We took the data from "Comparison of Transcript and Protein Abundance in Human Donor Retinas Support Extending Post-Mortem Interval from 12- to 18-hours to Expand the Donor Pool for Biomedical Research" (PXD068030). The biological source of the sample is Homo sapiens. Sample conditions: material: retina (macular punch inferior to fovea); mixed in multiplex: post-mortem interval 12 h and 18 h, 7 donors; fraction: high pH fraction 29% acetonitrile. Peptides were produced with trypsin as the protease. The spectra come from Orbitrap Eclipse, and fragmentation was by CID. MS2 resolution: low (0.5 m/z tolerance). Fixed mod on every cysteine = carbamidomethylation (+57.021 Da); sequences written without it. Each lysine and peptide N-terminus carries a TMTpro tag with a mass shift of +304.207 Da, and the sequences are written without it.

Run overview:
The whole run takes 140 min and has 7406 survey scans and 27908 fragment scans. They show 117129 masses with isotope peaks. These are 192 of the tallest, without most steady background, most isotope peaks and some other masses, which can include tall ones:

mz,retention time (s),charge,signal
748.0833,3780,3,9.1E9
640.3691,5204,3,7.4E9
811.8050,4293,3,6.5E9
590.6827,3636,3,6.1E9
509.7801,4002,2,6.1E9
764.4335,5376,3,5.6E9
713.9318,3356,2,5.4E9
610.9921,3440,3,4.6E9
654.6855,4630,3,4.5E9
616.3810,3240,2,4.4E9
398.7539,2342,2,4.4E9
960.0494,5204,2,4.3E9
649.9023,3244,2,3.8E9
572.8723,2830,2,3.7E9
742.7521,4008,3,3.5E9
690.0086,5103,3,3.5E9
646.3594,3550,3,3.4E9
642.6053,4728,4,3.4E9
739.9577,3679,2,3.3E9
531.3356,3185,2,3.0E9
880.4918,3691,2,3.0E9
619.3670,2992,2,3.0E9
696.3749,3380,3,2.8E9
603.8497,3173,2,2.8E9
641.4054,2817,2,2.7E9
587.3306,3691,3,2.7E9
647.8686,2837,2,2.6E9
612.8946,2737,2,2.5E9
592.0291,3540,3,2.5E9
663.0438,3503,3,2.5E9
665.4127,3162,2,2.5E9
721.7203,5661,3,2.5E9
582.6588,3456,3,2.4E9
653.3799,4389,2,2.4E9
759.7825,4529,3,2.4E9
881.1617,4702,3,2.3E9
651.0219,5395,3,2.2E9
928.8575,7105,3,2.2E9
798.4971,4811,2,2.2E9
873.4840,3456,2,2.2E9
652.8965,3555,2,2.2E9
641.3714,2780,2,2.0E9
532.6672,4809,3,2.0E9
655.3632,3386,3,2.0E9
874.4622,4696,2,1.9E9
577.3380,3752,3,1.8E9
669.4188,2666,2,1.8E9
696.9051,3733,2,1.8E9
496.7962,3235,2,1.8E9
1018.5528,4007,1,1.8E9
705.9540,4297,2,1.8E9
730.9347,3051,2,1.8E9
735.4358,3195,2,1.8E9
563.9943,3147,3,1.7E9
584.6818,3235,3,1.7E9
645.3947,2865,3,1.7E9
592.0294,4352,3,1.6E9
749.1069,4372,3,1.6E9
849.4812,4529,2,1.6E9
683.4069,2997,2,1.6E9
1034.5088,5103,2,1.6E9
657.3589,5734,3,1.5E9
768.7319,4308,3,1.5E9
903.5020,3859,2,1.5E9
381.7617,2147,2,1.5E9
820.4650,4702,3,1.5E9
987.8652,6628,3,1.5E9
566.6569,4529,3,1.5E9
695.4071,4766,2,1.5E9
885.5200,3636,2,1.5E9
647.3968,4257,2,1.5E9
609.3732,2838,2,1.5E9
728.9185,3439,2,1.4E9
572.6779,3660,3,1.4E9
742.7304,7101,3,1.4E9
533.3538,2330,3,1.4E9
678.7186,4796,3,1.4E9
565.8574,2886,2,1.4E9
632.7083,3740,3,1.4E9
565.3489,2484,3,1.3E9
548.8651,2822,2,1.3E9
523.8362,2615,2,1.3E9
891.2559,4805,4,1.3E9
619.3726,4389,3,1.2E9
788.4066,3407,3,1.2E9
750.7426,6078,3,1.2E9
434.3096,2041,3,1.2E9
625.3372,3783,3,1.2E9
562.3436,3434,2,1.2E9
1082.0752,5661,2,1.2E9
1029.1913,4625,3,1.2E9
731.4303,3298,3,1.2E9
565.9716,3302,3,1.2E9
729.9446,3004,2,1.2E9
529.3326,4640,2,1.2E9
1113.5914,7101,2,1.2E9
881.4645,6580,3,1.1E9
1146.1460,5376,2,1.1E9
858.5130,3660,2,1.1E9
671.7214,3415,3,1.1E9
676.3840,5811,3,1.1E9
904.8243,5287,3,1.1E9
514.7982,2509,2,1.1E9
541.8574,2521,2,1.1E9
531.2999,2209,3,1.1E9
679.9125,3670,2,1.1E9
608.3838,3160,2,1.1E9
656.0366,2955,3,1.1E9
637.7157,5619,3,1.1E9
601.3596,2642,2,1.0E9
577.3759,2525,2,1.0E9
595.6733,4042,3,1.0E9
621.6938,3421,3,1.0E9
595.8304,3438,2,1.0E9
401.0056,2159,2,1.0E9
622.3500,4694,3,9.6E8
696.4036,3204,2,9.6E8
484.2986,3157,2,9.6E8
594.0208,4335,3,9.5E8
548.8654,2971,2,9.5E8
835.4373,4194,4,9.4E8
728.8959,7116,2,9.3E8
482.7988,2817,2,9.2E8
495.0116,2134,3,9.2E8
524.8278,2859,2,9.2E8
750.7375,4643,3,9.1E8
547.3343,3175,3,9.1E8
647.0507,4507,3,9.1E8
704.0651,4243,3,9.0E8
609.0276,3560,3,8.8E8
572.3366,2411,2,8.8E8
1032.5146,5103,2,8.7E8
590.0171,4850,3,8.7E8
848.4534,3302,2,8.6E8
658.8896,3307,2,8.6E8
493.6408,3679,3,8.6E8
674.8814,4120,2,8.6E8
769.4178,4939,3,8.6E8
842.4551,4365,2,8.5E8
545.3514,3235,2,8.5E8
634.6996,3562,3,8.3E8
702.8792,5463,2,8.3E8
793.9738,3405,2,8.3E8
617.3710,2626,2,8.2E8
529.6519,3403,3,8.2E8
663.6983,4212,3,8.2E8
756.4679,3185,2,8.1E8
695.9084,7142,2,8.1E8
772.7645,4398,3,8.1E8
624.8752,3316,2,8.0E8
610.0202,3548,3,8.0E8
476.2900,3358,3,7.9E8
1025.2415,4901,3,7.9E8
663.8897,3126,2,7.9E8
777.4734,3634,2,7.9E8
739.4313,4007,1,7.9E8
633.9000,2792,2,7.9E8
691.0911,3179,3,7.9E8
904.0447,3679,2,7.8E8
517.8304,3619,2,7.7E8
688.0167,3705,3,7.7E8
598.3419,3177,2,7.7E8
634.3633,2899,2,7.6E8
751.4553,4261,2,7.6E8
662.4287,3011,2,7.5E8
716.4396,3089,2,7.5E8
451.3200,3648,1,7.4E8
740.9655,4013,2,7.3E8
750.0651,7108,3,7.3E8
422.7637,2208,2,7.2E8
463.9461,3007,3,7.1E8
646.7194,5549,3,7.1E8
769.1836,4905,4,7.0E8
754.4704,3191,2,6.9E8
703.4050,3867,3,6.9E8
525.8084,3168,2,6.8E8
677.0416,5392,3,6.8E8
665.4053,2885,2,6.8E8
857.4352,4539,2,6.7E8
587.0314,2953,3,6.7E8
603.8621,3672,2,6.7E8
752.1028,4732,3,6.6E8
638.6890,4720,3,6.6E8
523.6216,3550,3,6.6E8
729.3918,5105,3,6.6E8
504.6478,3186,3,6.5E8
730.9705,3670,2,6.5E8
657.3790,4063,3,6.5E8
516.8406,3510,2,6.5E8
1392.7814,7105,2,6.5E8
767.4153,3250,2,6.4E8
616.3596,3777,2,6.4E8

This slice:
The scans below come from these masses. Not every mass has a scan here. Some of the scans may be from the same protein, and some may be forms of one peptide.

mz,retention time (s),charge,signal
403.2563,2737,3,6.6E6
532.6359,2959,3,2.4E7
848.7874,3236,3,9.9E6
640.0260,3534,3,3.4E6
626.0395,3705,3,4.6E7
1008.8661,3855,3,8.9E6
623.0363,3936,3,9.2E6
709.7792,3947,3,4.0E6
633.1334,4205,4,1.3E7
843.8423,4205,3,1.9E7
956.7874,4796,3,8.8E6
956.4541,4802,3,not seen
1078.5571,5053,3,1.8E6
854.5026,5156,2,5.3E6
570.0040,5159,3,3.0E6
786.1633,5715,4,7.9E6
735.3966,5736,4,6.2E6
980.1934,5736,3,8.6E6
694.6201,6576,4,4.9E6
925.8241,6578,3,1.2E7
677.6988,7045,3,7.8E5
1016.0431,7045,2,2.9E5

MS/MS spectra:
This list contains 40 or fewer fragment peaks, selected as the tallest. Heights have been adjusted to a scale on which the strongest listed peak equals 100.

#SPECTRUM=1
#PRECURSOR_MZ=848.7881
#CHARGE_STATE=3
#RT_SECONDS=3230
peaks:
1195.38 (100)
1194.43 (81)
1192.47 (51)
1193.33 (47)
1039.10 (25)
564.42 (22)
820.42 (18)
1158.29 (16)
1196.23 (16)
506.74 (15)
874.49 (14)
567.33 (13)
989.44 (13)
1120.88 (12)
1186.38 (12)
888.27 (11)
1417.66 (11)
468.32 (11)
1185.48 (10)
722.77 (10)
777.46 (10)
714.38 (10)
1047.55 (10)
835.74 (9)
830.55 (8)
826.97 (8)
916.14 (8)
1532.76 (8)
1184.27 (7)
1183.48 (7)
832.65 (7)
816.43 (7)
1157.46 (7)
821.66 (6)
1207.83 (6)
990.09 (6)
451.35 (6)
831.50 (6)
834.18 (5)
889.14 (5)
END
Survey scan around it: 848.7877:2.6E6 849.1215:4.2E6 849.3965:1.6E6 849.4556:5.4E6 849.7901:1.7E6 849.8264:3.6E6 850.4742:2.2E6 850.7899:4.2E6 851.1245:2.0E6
ID: YVFCPETTDDEKK
Reliability: 99%
Alternatives: none found
Protein: Rab5 GDP/GTP exchange factor (RABGEF1, Q9UJ41)
Peak identities: 564.42 -> y4^2; 506.74 -> y3^2; 874.49 -> b4; 567.33 -> b2; 989.44 -> y11^2; 1417.66 -> b9; 468.32 -> b1; 722.77 -> y7^2; 714.38 -> b3; 1047.55 -> b12^2; 835.74 -> y9^2; 826.97 -> y9-18^2; 916.14 -> y10^2; 1532.76 -> b10; 1183.48 -> b7-18; 451.35 -> y1

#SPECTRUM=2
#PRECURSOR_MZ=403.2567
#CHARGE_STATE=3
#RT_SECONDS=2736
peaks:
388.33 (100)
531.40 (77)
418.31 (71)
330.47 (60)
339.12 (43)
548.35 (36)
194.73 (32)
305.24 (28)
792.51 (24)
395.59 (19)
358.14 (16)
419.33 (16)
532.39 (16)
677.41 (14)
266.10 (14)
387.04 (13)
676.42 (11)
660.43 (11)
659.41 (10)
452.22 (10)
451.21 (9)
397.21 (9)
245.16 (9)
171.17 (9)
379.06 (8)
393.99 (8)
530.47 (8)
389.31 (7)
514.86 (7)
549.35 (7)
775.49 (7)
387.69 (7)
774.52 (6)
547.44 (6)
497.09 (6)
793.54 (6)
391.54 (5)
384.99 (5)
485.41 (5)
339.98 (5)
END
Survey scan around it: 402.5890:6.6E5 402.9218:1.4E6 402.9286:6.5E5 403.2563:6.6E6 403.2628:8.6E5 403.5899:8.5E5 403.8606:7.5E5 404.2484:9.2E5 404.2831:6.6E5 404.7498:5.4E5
ID: no peptide assigned

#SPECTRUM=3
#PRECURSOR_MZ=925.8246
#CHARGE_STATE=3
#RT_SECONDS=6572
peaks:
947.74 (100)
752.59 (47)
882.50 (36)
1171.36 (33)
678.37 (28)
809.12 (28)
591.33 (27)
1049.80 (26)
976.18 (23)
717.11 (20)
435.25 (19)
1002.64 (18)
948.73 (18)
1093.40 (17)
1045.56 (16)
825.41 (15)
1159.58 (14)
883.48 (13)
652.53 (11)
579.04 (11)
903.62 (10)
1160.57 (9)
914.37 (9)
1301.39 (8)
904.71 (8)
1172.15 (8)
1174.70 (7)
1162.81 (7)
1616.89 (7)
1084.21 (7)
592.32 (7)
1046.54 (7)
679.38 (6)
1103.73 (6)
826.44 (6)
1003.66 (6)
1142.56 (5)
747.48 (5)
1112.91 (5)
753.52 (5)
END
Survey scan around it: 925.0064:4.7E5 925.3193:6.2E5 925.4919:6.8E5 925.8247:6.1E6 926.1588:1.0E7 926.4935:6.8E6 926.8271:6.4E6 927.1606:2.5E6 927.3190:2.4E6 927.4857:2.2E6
ID: TIDIGVVTAEEALNYGFSGVM(ox)LR
Reliability: 99%
Alternatives: none found
Protein: NADH dehydrogenase [ubiquinone] iron-sulfur protein 2, mitochondrial (NDUFS2, O75306)
Peak identities: 947.74 -> b15^2; 752.59 -> b12^2; 882.50 -> y8; 1171.36 -> b20^2; 678.37 -> y6; 809.12 -> b13^2; 591.33 -> y5; 1049.80 -> b17^2; 976.18 -> b16^2; 717.11 -> b11^2; 435.25 -> y3; 1002.64 -> b7; 1093.40 -> b18^2; 1045.56 -> y9; 825.41 -> y7; 1159.58 -> y10; 883.48 -> y8 isotope; 652.53 -> b10^2; 903.62 -> b6; 1160.57 -> y10 isotope; 1301.39 -> b22^2; 1174.70 -> b9; 1616.89 -> b13; 1084.21 -> b18-18^2; 592.32 -> y5 isotope; 1046.54 -> y9 isotope; 679.38 -> y6 isotope; 1103.73 -> b8; 826.44 -> y7 isotope; 1003.66 -> b7 isotope; 1142.56 -> y10-17; 747.48 -> b4

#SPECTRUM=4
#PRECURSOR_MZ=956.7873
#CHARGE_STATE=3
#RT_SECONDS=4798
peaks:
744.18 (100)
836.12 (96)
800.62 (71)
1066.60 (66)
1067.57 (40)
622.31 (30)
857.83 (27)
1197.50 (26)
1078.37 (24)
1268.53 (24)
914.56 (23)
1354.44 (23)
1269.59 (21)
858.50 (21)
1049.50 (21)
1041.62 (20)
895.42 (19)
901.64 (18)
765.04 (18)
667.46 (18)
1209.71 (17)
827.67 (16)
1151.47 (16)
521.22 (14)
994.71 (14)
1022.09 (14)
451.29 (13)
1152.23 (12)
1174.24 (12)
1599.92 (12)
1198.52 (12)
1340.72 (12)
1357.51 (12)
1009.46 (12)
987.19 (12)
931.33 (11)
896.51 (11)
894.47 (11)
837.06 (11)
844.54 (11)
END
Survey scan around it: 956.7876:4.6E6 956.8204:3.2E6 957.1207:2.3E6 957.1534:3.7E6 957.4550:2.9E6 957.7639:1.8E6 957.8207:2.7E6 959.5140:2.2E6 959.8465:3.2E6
ID: LGLGQASDYNYLAMGNCITCEGR via the M+1 peak
Reliability: 90%
Alternatives: none found
Protein: Unconventional myosin-VIIa (MYO7A, Q13402)
Peak identities: 744.18 -> b11^2; 836.12 -> b13^2; 800.62 -> b12^2; 1066.60 -> y9; 1067.57 -> y9 isotope; 622.31 -> y5; 1197.50 -> y10; 1268.53 -> y11; 914.56 -> b7-17; 1269.59 -> y11 isotope; 1049.50 -> y9-17; 895.42 -> y7; 901.64 -> b14^2; 1209.71 -> b9; 521.22 -> y4; 1174.24 -> b19^2; 1599.92 -> b12; 1198.52 -> y10 isotope; 1009.46 -> y8; 987.19 -> b16^2; 896.51 -> y7 isotope; 844.54 -> b6

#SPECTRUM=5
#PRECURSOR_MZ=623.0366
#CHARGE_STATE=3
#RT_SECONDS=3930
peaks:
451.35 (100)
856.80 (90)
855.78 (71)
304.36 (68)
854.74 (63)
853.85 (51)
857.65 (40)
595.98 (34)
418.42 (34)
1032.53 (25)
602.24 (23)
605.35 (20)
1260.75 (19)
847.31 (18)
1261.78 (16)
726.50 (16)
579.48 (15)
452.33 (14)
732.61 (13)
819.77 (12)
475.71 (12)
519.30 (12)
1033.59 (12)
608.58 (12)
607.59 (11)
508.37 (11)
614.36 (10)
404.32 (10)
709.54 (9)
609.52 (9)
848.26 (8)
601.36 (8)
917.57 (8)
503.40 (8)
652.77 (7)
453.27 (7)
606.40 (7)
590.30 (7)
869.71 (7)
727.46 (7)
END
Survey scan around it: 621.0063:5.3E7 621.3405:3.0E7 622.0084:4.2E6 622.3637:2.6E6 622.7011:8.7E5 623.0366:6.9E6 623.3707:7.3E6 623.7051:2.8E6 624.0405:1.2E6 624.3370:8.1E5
ID: VVWVEDLDKR
Reliability: 98%
Alternatives: none found
Protein: ATP-dependent RNA helicase DDX3Y (DDX3Y, O15523)
Peak identities: 304.36 -> y2^2; 418.42 -> y4^2; 1032.53 -> b6; 1260.75 -> b8; 847.31 -> b9^2; 1261.78 -> b8 isotope; 732.61 -> y9^2; 475.71 -> y5^2; 1033.59 -> b6 isotope; 607.59 -> y2; 404.32 -> b1; 917.57 -> b5; 503.40 -> b2

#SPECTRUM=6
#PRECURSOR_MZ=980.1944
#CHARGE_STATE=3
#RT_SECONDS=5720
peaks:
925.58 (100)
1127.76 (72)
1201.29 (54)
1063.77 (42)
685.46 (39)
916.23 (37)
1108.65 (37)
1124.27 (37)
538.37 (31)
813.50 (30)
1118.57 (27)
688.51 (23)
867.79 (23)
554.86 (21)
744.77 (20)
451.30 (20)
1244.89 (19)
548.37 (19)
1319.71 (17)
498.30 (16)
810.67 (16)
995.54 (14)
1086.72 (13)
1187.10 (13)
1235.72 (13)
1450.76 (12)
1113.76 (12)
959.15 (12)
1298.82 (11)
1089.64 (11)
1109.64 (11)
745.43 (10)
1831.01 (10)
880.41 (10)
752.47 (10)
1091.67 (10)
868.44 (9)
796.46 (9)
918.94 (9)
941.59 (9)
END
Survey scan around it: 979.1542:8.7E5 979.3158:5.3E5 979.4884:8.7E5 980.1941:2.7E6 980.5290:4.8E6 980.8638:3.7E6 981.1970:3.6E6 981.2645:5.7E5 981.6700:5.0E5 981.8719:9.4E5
ID: PGGVHQDLPLGLMDDIYQFSK
Reliability: 99%
Alternatives: none found
Protein: NADH dehydrogenase [ubiquinone] iron-sulfur protein 2, mitochondrial (NDUFS2, O75306)
Peak identities: 925.58 -> b15^2; 1127.76 -> b18^2; 1201.29 -> b19^2; 1063.77 -> b17^2; 685.46 -> y3; 916.23 -> y13^2; 1108.65 -> b8; 538.37 -> y2; 813.50 -> y4; 1118.57 -> b18-18^2; 688.51 -> b11^2; 554.86 -> b8^2; 744.77 -> b12^2; 451.30 -> y1; 1244.89 -> b20^2; 1319.71 -> y8; 498.30 -> b3-18 or b7^2; 810.67 -> b13^2; 995.54 -> b7; 1235.72 -> b20-18^2; 1450.76 -> y9; 1089.64 -> y6; 1109.64 -> b8 isotope; 1831.01 -> y13; 880.41 -> b6; 752.47 -> b5; 1091.67 -> b8-17; 868.44 -> b14^2; 796.46 -> y4-17

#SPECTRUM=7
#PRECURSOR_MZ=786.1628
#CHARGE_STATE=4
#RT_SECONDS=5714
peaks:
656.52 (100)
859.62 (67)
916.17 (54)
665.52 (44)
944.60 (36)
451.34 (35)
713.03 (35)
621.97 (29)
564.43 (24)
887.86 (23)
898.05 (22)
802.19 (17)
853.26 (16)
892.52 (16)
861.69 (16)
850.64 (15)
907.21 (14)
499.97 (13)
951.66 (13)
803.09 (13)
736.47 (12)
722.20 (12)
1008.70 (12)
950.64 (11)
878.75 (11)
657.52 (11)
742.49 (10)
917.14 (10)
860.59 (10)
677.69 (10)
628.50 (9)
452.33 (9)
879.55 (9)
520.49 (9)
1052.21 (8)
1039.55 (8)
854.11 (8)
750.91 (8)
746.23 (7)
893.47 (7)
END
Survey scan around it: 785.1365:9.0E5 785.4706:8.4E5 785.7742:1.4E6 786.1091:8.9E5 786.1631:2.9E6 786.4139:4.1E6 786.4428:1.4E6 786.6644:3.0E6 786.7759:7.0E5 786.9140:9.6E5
ID: MVEEVFSNAIDCLSDEDKK
Reliability: 99%
Alternatives: none found
Protein: Exosome RNA helicase MTR4 (MTREX, P42285)
Peak identities: 656.52 -> b9^2; 859.62 -> y9^2; 916.17 -> y10^2; 665.52 -> y6^2; 451.34 -> y1; 713.03 -> b10^2; 621.97 -> y5^2; 898.05 -> b13-18^2; 802.19 -> y8^2; 892.52 -> b5; 850.64 -> b12^2 or y9-18^2; 907.21 -> b13^2 or y10-18^2; 499.97 -> y3^2; 951.66 -> y11^2; 722.20 -> y7^2; 1008.70 -> y12^2; 950.64 -> b14^2; 452.33 -> y1 isotope; 1052.21 -> y13^2; 1039.55 -> b6; 750.91 -> y14^3; 893.47 -> b5 isotope

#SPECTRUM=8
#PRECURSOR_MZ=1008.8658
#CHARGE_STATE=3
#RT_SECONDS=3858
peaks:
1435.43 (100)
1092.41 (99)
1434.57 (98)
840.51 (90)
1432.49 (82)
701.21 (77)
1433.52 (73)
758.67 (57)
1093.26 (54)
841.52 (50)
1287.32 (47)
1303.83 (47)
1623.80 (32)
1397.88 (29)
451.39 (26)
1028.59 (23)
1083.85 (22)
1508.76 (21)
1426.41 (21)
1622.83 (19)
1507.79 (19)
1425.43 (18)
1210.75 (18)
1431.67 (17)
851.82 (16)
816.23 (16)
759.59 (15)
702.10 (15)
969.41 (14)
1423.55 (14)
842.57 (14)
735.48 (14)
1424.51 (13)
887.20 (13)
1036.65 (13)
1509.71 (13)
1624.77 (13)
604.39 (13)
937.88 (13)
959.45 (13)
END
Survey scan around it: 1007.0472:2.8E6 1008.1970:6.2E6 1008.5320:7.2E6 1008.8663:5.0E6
ID: no confident match

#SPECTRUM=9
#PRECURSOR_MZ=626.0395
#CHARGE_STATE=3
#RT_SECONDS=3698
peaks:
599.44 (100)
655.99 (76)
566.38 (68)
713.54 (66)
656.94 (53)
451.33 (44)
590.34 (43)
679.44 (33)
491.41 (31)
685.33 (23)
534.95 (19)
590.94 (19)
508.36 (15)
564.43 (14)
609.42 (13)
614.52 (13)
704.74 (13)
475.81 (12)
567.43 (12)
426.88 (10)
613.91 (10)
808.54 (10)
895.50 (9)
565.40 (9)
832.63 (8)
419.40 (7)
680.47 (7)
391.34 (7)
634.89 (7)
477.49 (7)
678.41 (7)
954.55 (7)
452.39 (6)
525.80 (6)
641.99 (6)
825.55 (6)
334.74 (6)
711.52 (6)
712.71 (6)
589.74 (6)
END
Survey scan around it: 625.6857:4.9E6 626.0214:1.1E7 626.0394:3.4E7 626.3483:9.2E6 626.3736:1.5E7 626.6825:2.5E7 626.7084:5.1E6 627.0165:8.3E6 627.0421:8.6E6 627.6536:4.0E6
ID: LHLLAESEIDK
Reliability: 99%
Alternatives: none found
Protein: Isoform 3 of Hexokinase-1 (HK1, P19367-3)
Peak identities: 599.44 -> b8^2; 655.99 -> b9^2; 566.38 -> y2; 713.54 -> b10^2; 451.33 -> y1; 590.34 -> b8-18^2; 679.44 -> y3; 491.41 -> b6^2; 534.95 -> b7^2; 567.43 -> y2 isotope; 426.88 -> b5^2; 808.54 -> y4; 895.50 -> y5; 680.47 -> y3 isotope; 391.34 -> b4^2; 452.39 -> y1 isotope; 525.80 -> b7-18^2; 334.74 -> b3^2

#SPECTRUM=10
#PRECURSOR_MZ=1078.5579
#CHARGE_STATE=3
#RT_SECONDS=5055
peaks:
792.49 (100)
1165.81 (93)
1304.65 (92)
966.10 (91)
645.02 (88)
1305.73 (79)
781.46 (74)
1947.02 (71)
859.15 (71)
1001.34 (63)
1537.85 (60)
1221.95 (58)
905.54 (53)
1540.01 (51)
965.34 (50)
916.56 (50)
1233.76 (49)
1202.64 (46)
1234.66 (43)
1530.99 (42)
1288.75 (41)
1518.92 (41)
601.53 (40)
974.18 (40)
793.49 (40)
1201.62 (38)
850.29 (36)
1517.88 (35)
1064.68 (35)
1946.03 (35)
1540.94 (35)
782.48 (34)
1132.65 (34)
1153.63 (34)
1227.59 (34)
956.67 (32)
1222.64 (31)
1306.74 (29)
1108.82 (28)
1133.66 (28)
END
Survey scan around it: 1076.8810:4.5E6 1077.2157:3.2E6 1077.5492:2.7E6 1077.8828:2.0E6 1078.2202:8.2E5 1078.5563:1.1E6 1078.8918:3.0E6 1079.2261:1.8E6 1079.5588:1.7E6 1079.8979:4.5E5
ID: EVFTPWHSPSEDNVATNLIYQQVVR
Reliability: 90%
Alternatives: none found
Protein: Unconventional myosin-VIIa (MYO7A, Q13402)
Peak identities: 792.49 -> y6; 1304.65 -> y11; 645.02 -> b8^2; 1305.73 -> y11 isotope; 781.46 -> b4; 859.15 -> b12^2; 1001.34 -> b15^2; 1221.95 -> b19^2; 905.54 -> y7; 965.34 -> b14^2; 1233.76 -> y10; 1234.66 -> y10 isotope; 1288.75 -> b8; 1518.92 -> y13 isotope; 601.53 -> b7^2; 793.49 -> y6 isotope; 1201.62 -> b7; 1517.88 -> y13; 1064.68 -> b6; 1946.03 -> y17; 782.48 -> b4 isotope; 1132.65 -> y9; 1227.59 -> y21^2; 956.67 -> b14-18^2; 1108.82 -> b17^2; 1133.66 -> y9 isotope

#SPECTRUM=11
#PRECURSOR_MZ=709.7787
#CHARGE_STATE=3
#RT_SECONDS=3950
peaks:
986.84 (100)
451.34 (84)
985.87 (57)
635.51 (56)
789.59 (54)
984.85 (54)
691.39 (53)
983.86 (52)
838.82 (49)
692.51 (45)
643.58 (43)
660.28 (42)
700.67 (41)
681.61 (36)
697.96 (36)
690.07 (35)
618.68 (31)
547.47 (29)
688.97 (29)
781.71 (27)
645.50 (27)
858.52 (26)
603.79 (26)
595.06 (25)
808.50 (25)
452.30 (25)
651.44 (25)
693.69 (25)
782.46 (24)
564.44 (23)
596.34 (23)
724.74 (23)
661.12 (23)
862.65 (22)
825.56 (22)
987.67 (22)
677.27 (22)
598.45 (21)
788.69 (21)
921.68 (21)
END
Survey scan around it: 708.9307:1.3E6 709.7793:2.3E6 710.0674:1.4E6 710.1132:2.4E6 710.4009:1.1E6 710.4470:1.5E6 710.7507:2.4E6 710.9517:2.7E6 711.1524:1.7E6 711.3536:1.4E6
ID: VKQELLEEVK
Reliability: 99%
Alternatives: none found
Protein: Vasodilator-stimulated phosphoprotein (VASP, P50552)
Peak identities: 451.34 -> y1; 789.59 -> b8^2; 838.82 -> b9^2; 660.28 -> b6^2; 547.47 -> b4^2; 603.79 -> b5^2; 595.06 -> b5-18^2; 808.50 -> y4; 452.30 -> y1 isotope; 651.44 -> b6-18^2; 862.65 -> y9^2; 921.68 -> y5

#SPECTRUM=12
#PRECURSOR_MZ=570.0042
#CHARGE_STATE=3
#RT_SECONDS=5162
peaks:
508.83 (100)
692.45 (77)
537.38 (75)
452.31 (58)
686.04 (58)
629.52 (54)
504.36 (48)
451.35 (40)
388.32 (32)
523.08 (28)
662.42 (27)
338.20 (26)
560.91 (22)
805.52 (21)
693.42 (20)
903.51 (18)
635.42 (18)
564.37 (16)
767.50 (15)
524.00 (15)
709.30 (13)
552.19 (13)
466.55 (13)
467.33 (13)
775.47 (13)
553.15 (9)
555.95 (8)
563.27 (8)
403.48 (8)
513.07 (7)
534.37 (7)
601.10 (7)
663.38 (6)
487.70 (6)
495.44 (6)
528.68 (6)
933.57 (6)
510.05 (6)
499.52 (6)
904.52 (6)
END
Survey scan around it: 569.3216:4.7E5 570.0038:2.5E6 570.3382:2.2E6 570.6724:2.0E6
ID: EEVLQLGALIYR
Reliability: 99%
Alternatives: none found
Protein: Unconventional myosin-VIIa (MYO7A, Q13402)
Peak identities: 508.83 -> b6^2; 692.45 -> y6; 537.38 -> b7^2; 452.31 -> b5^2; 686.04 -> b10^2; 629.52 -> b9^2; 451.35 -> y3; 388.32 -> b4^2; 662.42 -> b3; 338.20 -> y2; 805.52 -> y7; 693.42 -> y6 isotope; 903.51 -> b5; 635.42 -> y5; 564.37 -> y4; 767.50 -> b11^2; 775.47 -> b4; 563.27 -> b2; 403.48 -> y7^2; 663.38 -> b3 isotope; 933.57 -> y8; 904.52 -> b5 isotope

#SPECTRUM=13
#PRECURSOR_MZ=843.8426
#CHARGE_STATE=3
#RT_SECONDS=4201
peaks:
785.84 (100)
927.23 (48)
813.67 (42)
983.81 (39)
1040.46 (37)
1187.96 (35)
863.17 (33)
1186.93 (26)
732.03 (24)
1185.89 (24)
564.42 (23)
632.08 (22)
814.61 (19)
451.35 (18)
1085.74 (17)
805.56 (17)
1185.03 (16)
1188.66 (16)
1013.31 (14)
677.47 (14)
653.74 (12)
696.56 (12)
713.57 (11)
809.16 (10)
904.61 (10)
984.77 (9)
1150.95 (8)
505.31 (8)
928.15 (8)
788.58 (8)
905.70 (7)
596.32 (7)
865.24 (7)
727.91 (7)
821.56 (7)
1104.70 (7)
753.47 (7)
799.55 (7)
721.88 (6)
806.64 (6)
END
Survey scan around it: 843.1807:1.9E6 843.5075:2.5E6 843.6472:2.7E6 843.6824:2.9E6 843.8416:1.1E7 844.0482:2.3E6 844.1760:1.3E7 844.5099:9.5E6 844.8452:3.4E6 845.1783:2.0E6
ID: AEPLKDEAYVQILK
Reliability: 99%
Alternatives: none found
Protein: Unconventional myosin-VIIa (MYO7A, Q13402)
Peak identities: 927.23 -> b11^2; 813.67 -> b9^2; 983.81 -> b12^2; 1040.46 -> b13^2; 863.17 -> b10^2; 732.03 -> b8^2; 564.42 -> y2; 632.08 -> b6^2; 451.35 -> y1; 805.56 -> y4; 1013.31 -> y12^2; 677.47 -> y3; 696.56 -> b7^2; 904.61 -> y5; 505.31 -> b2; 788.58 -> y4-17; 905.70 -> y5 isotope; 806.64 -> y4 isotope

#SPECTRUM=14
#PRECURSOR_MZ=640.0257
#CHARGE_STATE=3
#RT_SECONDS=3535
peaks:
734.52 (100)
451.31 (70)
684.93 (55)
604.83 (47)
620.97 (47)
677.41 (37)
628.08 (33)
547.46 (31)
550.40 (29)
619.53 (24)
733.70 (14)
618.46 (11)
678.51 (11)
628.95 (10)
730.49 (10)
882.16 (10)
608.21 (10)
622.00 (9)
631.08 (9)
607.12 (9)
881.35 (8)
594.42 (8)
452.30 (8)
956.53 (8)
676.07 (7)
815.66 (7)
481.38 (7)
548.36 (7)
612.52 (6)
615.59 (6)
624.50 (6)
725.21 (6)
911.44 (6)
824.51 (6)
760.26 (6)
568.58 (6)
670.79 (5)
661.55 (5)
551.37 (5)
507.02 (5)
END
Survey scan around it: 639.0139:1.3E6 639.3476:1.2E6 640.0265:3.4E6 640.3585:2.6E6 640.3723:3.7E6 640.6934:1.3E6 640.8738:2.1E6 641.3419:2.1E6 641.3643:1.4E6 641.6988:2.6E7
ID: M(ox)SMLQTQDLVK
Reliability: 85%
Alternatives: MSM(ox)LQTQDLVK, 15%
Positional isomers that this scan does not fully resolve.
Protein: Delta(3,5)-Delta(2,4)-dienoyl-CoA isomerase, mitochondrial (ECH1, Q13011)
Peak identities, assuming the first: 451.31 -> y1; 684.93 -> b9^2; 628.08 -> b8^2; 550.40 -> y2; 619.53 -> b8-18^2; 911.44 -> b5; 568.58 -> y7^2; 551.37 -> y2 isotope; 507.02 -> b6^2

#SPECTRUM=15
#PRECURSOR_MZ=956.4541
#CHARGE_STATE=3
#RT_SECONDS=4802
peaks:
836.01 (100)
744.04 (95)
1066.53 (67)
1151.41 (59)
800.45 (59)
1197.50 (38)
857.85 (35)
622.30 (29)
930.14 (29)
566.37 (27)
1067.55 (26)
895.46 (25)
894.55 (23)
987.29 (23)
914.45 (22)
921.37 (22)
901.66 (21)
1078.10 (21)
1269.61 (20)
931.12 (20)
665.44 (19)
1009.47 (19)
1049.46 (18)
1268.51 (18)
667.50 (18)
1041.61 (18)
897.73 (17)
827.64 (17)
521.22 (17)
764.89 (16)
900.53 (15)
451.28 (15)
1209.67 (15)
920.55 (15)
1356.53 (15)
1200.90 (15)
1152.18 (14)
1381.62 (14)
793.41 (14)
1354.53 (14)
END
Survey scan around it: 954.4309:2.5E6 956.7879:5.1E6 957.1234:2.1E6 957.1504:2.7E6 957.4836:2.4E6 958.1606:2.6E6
ID: LGLGQASDYNYLAMGNCITCEGR
Reliability: 90%
Alternatives: none found
Protein: Unconventional myosin-VIIa (MYO7A, Q13402)
Peak identities: 836.01 -> b13^2; 744.04 -> b11^2; 1066.53 -> y9; 800.45 -> b12^2; 1197.50 -> y10; 622.30 -> y5; 930.14 -> b15^2; 1067.55 -> y9 isotope; 895.46 -> y7; 987.29 -> b16^2; 901.66 -> b14^2; 1009.47 -> y8; 1049.46 -> y9-17; 1268.51 -> y11; 521.22 -> y4; 1209.67 -> b9; 1381.62 -> y12

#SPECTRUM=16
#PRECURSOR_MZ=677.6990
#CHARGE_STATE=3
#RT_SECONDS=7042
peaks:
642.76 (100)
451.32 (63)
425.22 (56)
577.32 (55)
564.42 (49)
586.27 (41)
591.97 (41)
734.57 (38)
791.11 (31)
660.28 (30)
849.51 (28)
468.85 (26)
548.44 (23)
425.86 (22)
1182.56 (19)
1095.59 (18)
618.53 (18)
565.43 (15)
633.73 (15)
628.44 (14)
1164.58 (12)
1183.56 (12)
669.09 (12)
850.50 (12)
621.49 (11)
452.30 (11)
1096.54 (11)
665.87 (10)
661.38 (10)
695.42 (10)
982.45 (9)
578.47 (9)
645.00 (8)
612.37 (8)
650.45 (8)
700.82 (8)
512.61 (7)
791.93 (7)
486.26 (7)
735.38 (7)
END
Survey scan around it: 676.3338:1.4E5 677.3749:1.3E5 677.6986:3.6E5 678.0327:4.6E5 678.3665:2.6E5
ID: YPEPMTPDTMIK
Reliability: 99%
Alternatives: none found
Protein: Laforin (EPM2A, O95278)
Peak identities: 451.32 -> y1; 564.42 -> y2; 734.57 -> b10^2; 791.11 -> b11^2; 618.53 -> b8^2; 669.09 -> b9^2; 452.30 -> y1 isotope; 695.42 -> y3; 512.61 -> b6^2

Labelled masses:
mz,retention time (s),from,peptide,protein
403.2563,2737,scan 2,unknown,-
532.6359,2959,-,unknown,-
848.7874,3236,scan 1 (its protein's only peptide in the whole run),YVFCPETTDDEKK,RABGEF1 (rests on one peptide)
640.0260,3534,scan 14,M(ox)SMLQTQDLVK (site uncertain),ECH1
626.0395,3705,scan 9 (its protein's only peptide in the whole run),LHLLAESEIDK,HK1 (rests on one peptide)
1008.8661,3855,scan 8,unknown,-
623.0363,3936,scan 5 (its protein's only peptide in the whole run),VVWVEDLDKR,DDX3Y (rests on one peptide)
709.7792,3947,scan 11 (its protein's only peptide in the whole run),VKQELLEEVK,VASP (rests on one peptide)
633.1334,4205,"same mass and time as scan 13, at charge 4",AEPLKDEAYVQILK,MYO7A
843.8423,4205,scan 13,AEPLKDEAYVQILK,MYO7A
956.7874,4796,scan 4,LGLGQASDYNYLAMGNCITCEGR via the M+1 peak,MYO7A
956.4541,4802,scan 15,LGLGQASDYNYLAMGNCITCEGR,MYO7A
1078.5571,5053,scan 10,EVFTPWHSPSEDNVATNLIYQQVVR,MYO7A
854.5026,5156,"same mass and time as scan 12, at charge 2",EEVLQLGALIYR,MYO7A
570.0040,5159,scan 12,EEVLQLGALIYR,MYO7A
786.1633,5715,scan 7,MVEEVFSNAIDCLSDEDKK,MTREX
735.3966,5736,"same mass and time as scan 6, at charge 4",PGGVHQDLPLGLMDDIYQFSK,NDUFS2
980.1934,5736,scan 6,PGGVHQDLPLGLMDDIYQFSK,NDUFS2
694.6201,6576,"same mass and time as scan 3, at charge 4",TIDIGVVTAEEALNYGFSGVM(ox)LR,NDUFS2
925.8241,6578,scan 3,TIDIGVVTAEEALNYGFSGVM(ox)LR,NDUFS2
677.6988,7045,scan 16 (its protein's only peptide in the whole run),YPEPMTPDTMIK,EPM2A (rests on one peptide)
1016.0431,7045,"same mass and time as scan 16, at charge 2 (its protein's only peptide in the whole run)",YPEPMTPDTMIK,EPM2A (rests on one peptide)

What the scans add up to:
- Scans 3 and 6: 2 peptides of NADH dehydrogenase [ubiquinone] iron-sulfur protein 2, mitochondrial (NDUFS2, O75306). These scans cover residues 229-249 and 272-294 of its 463 residues.
- Scans 4, 10, 12, 13 and 15: 4 peptides of Unconventional myosin-VIIa (MYO7A, Q13402). These scans cover residues 270-292, 1349-1373, 1806-1819 and 2032-2043 of its 2215 residues.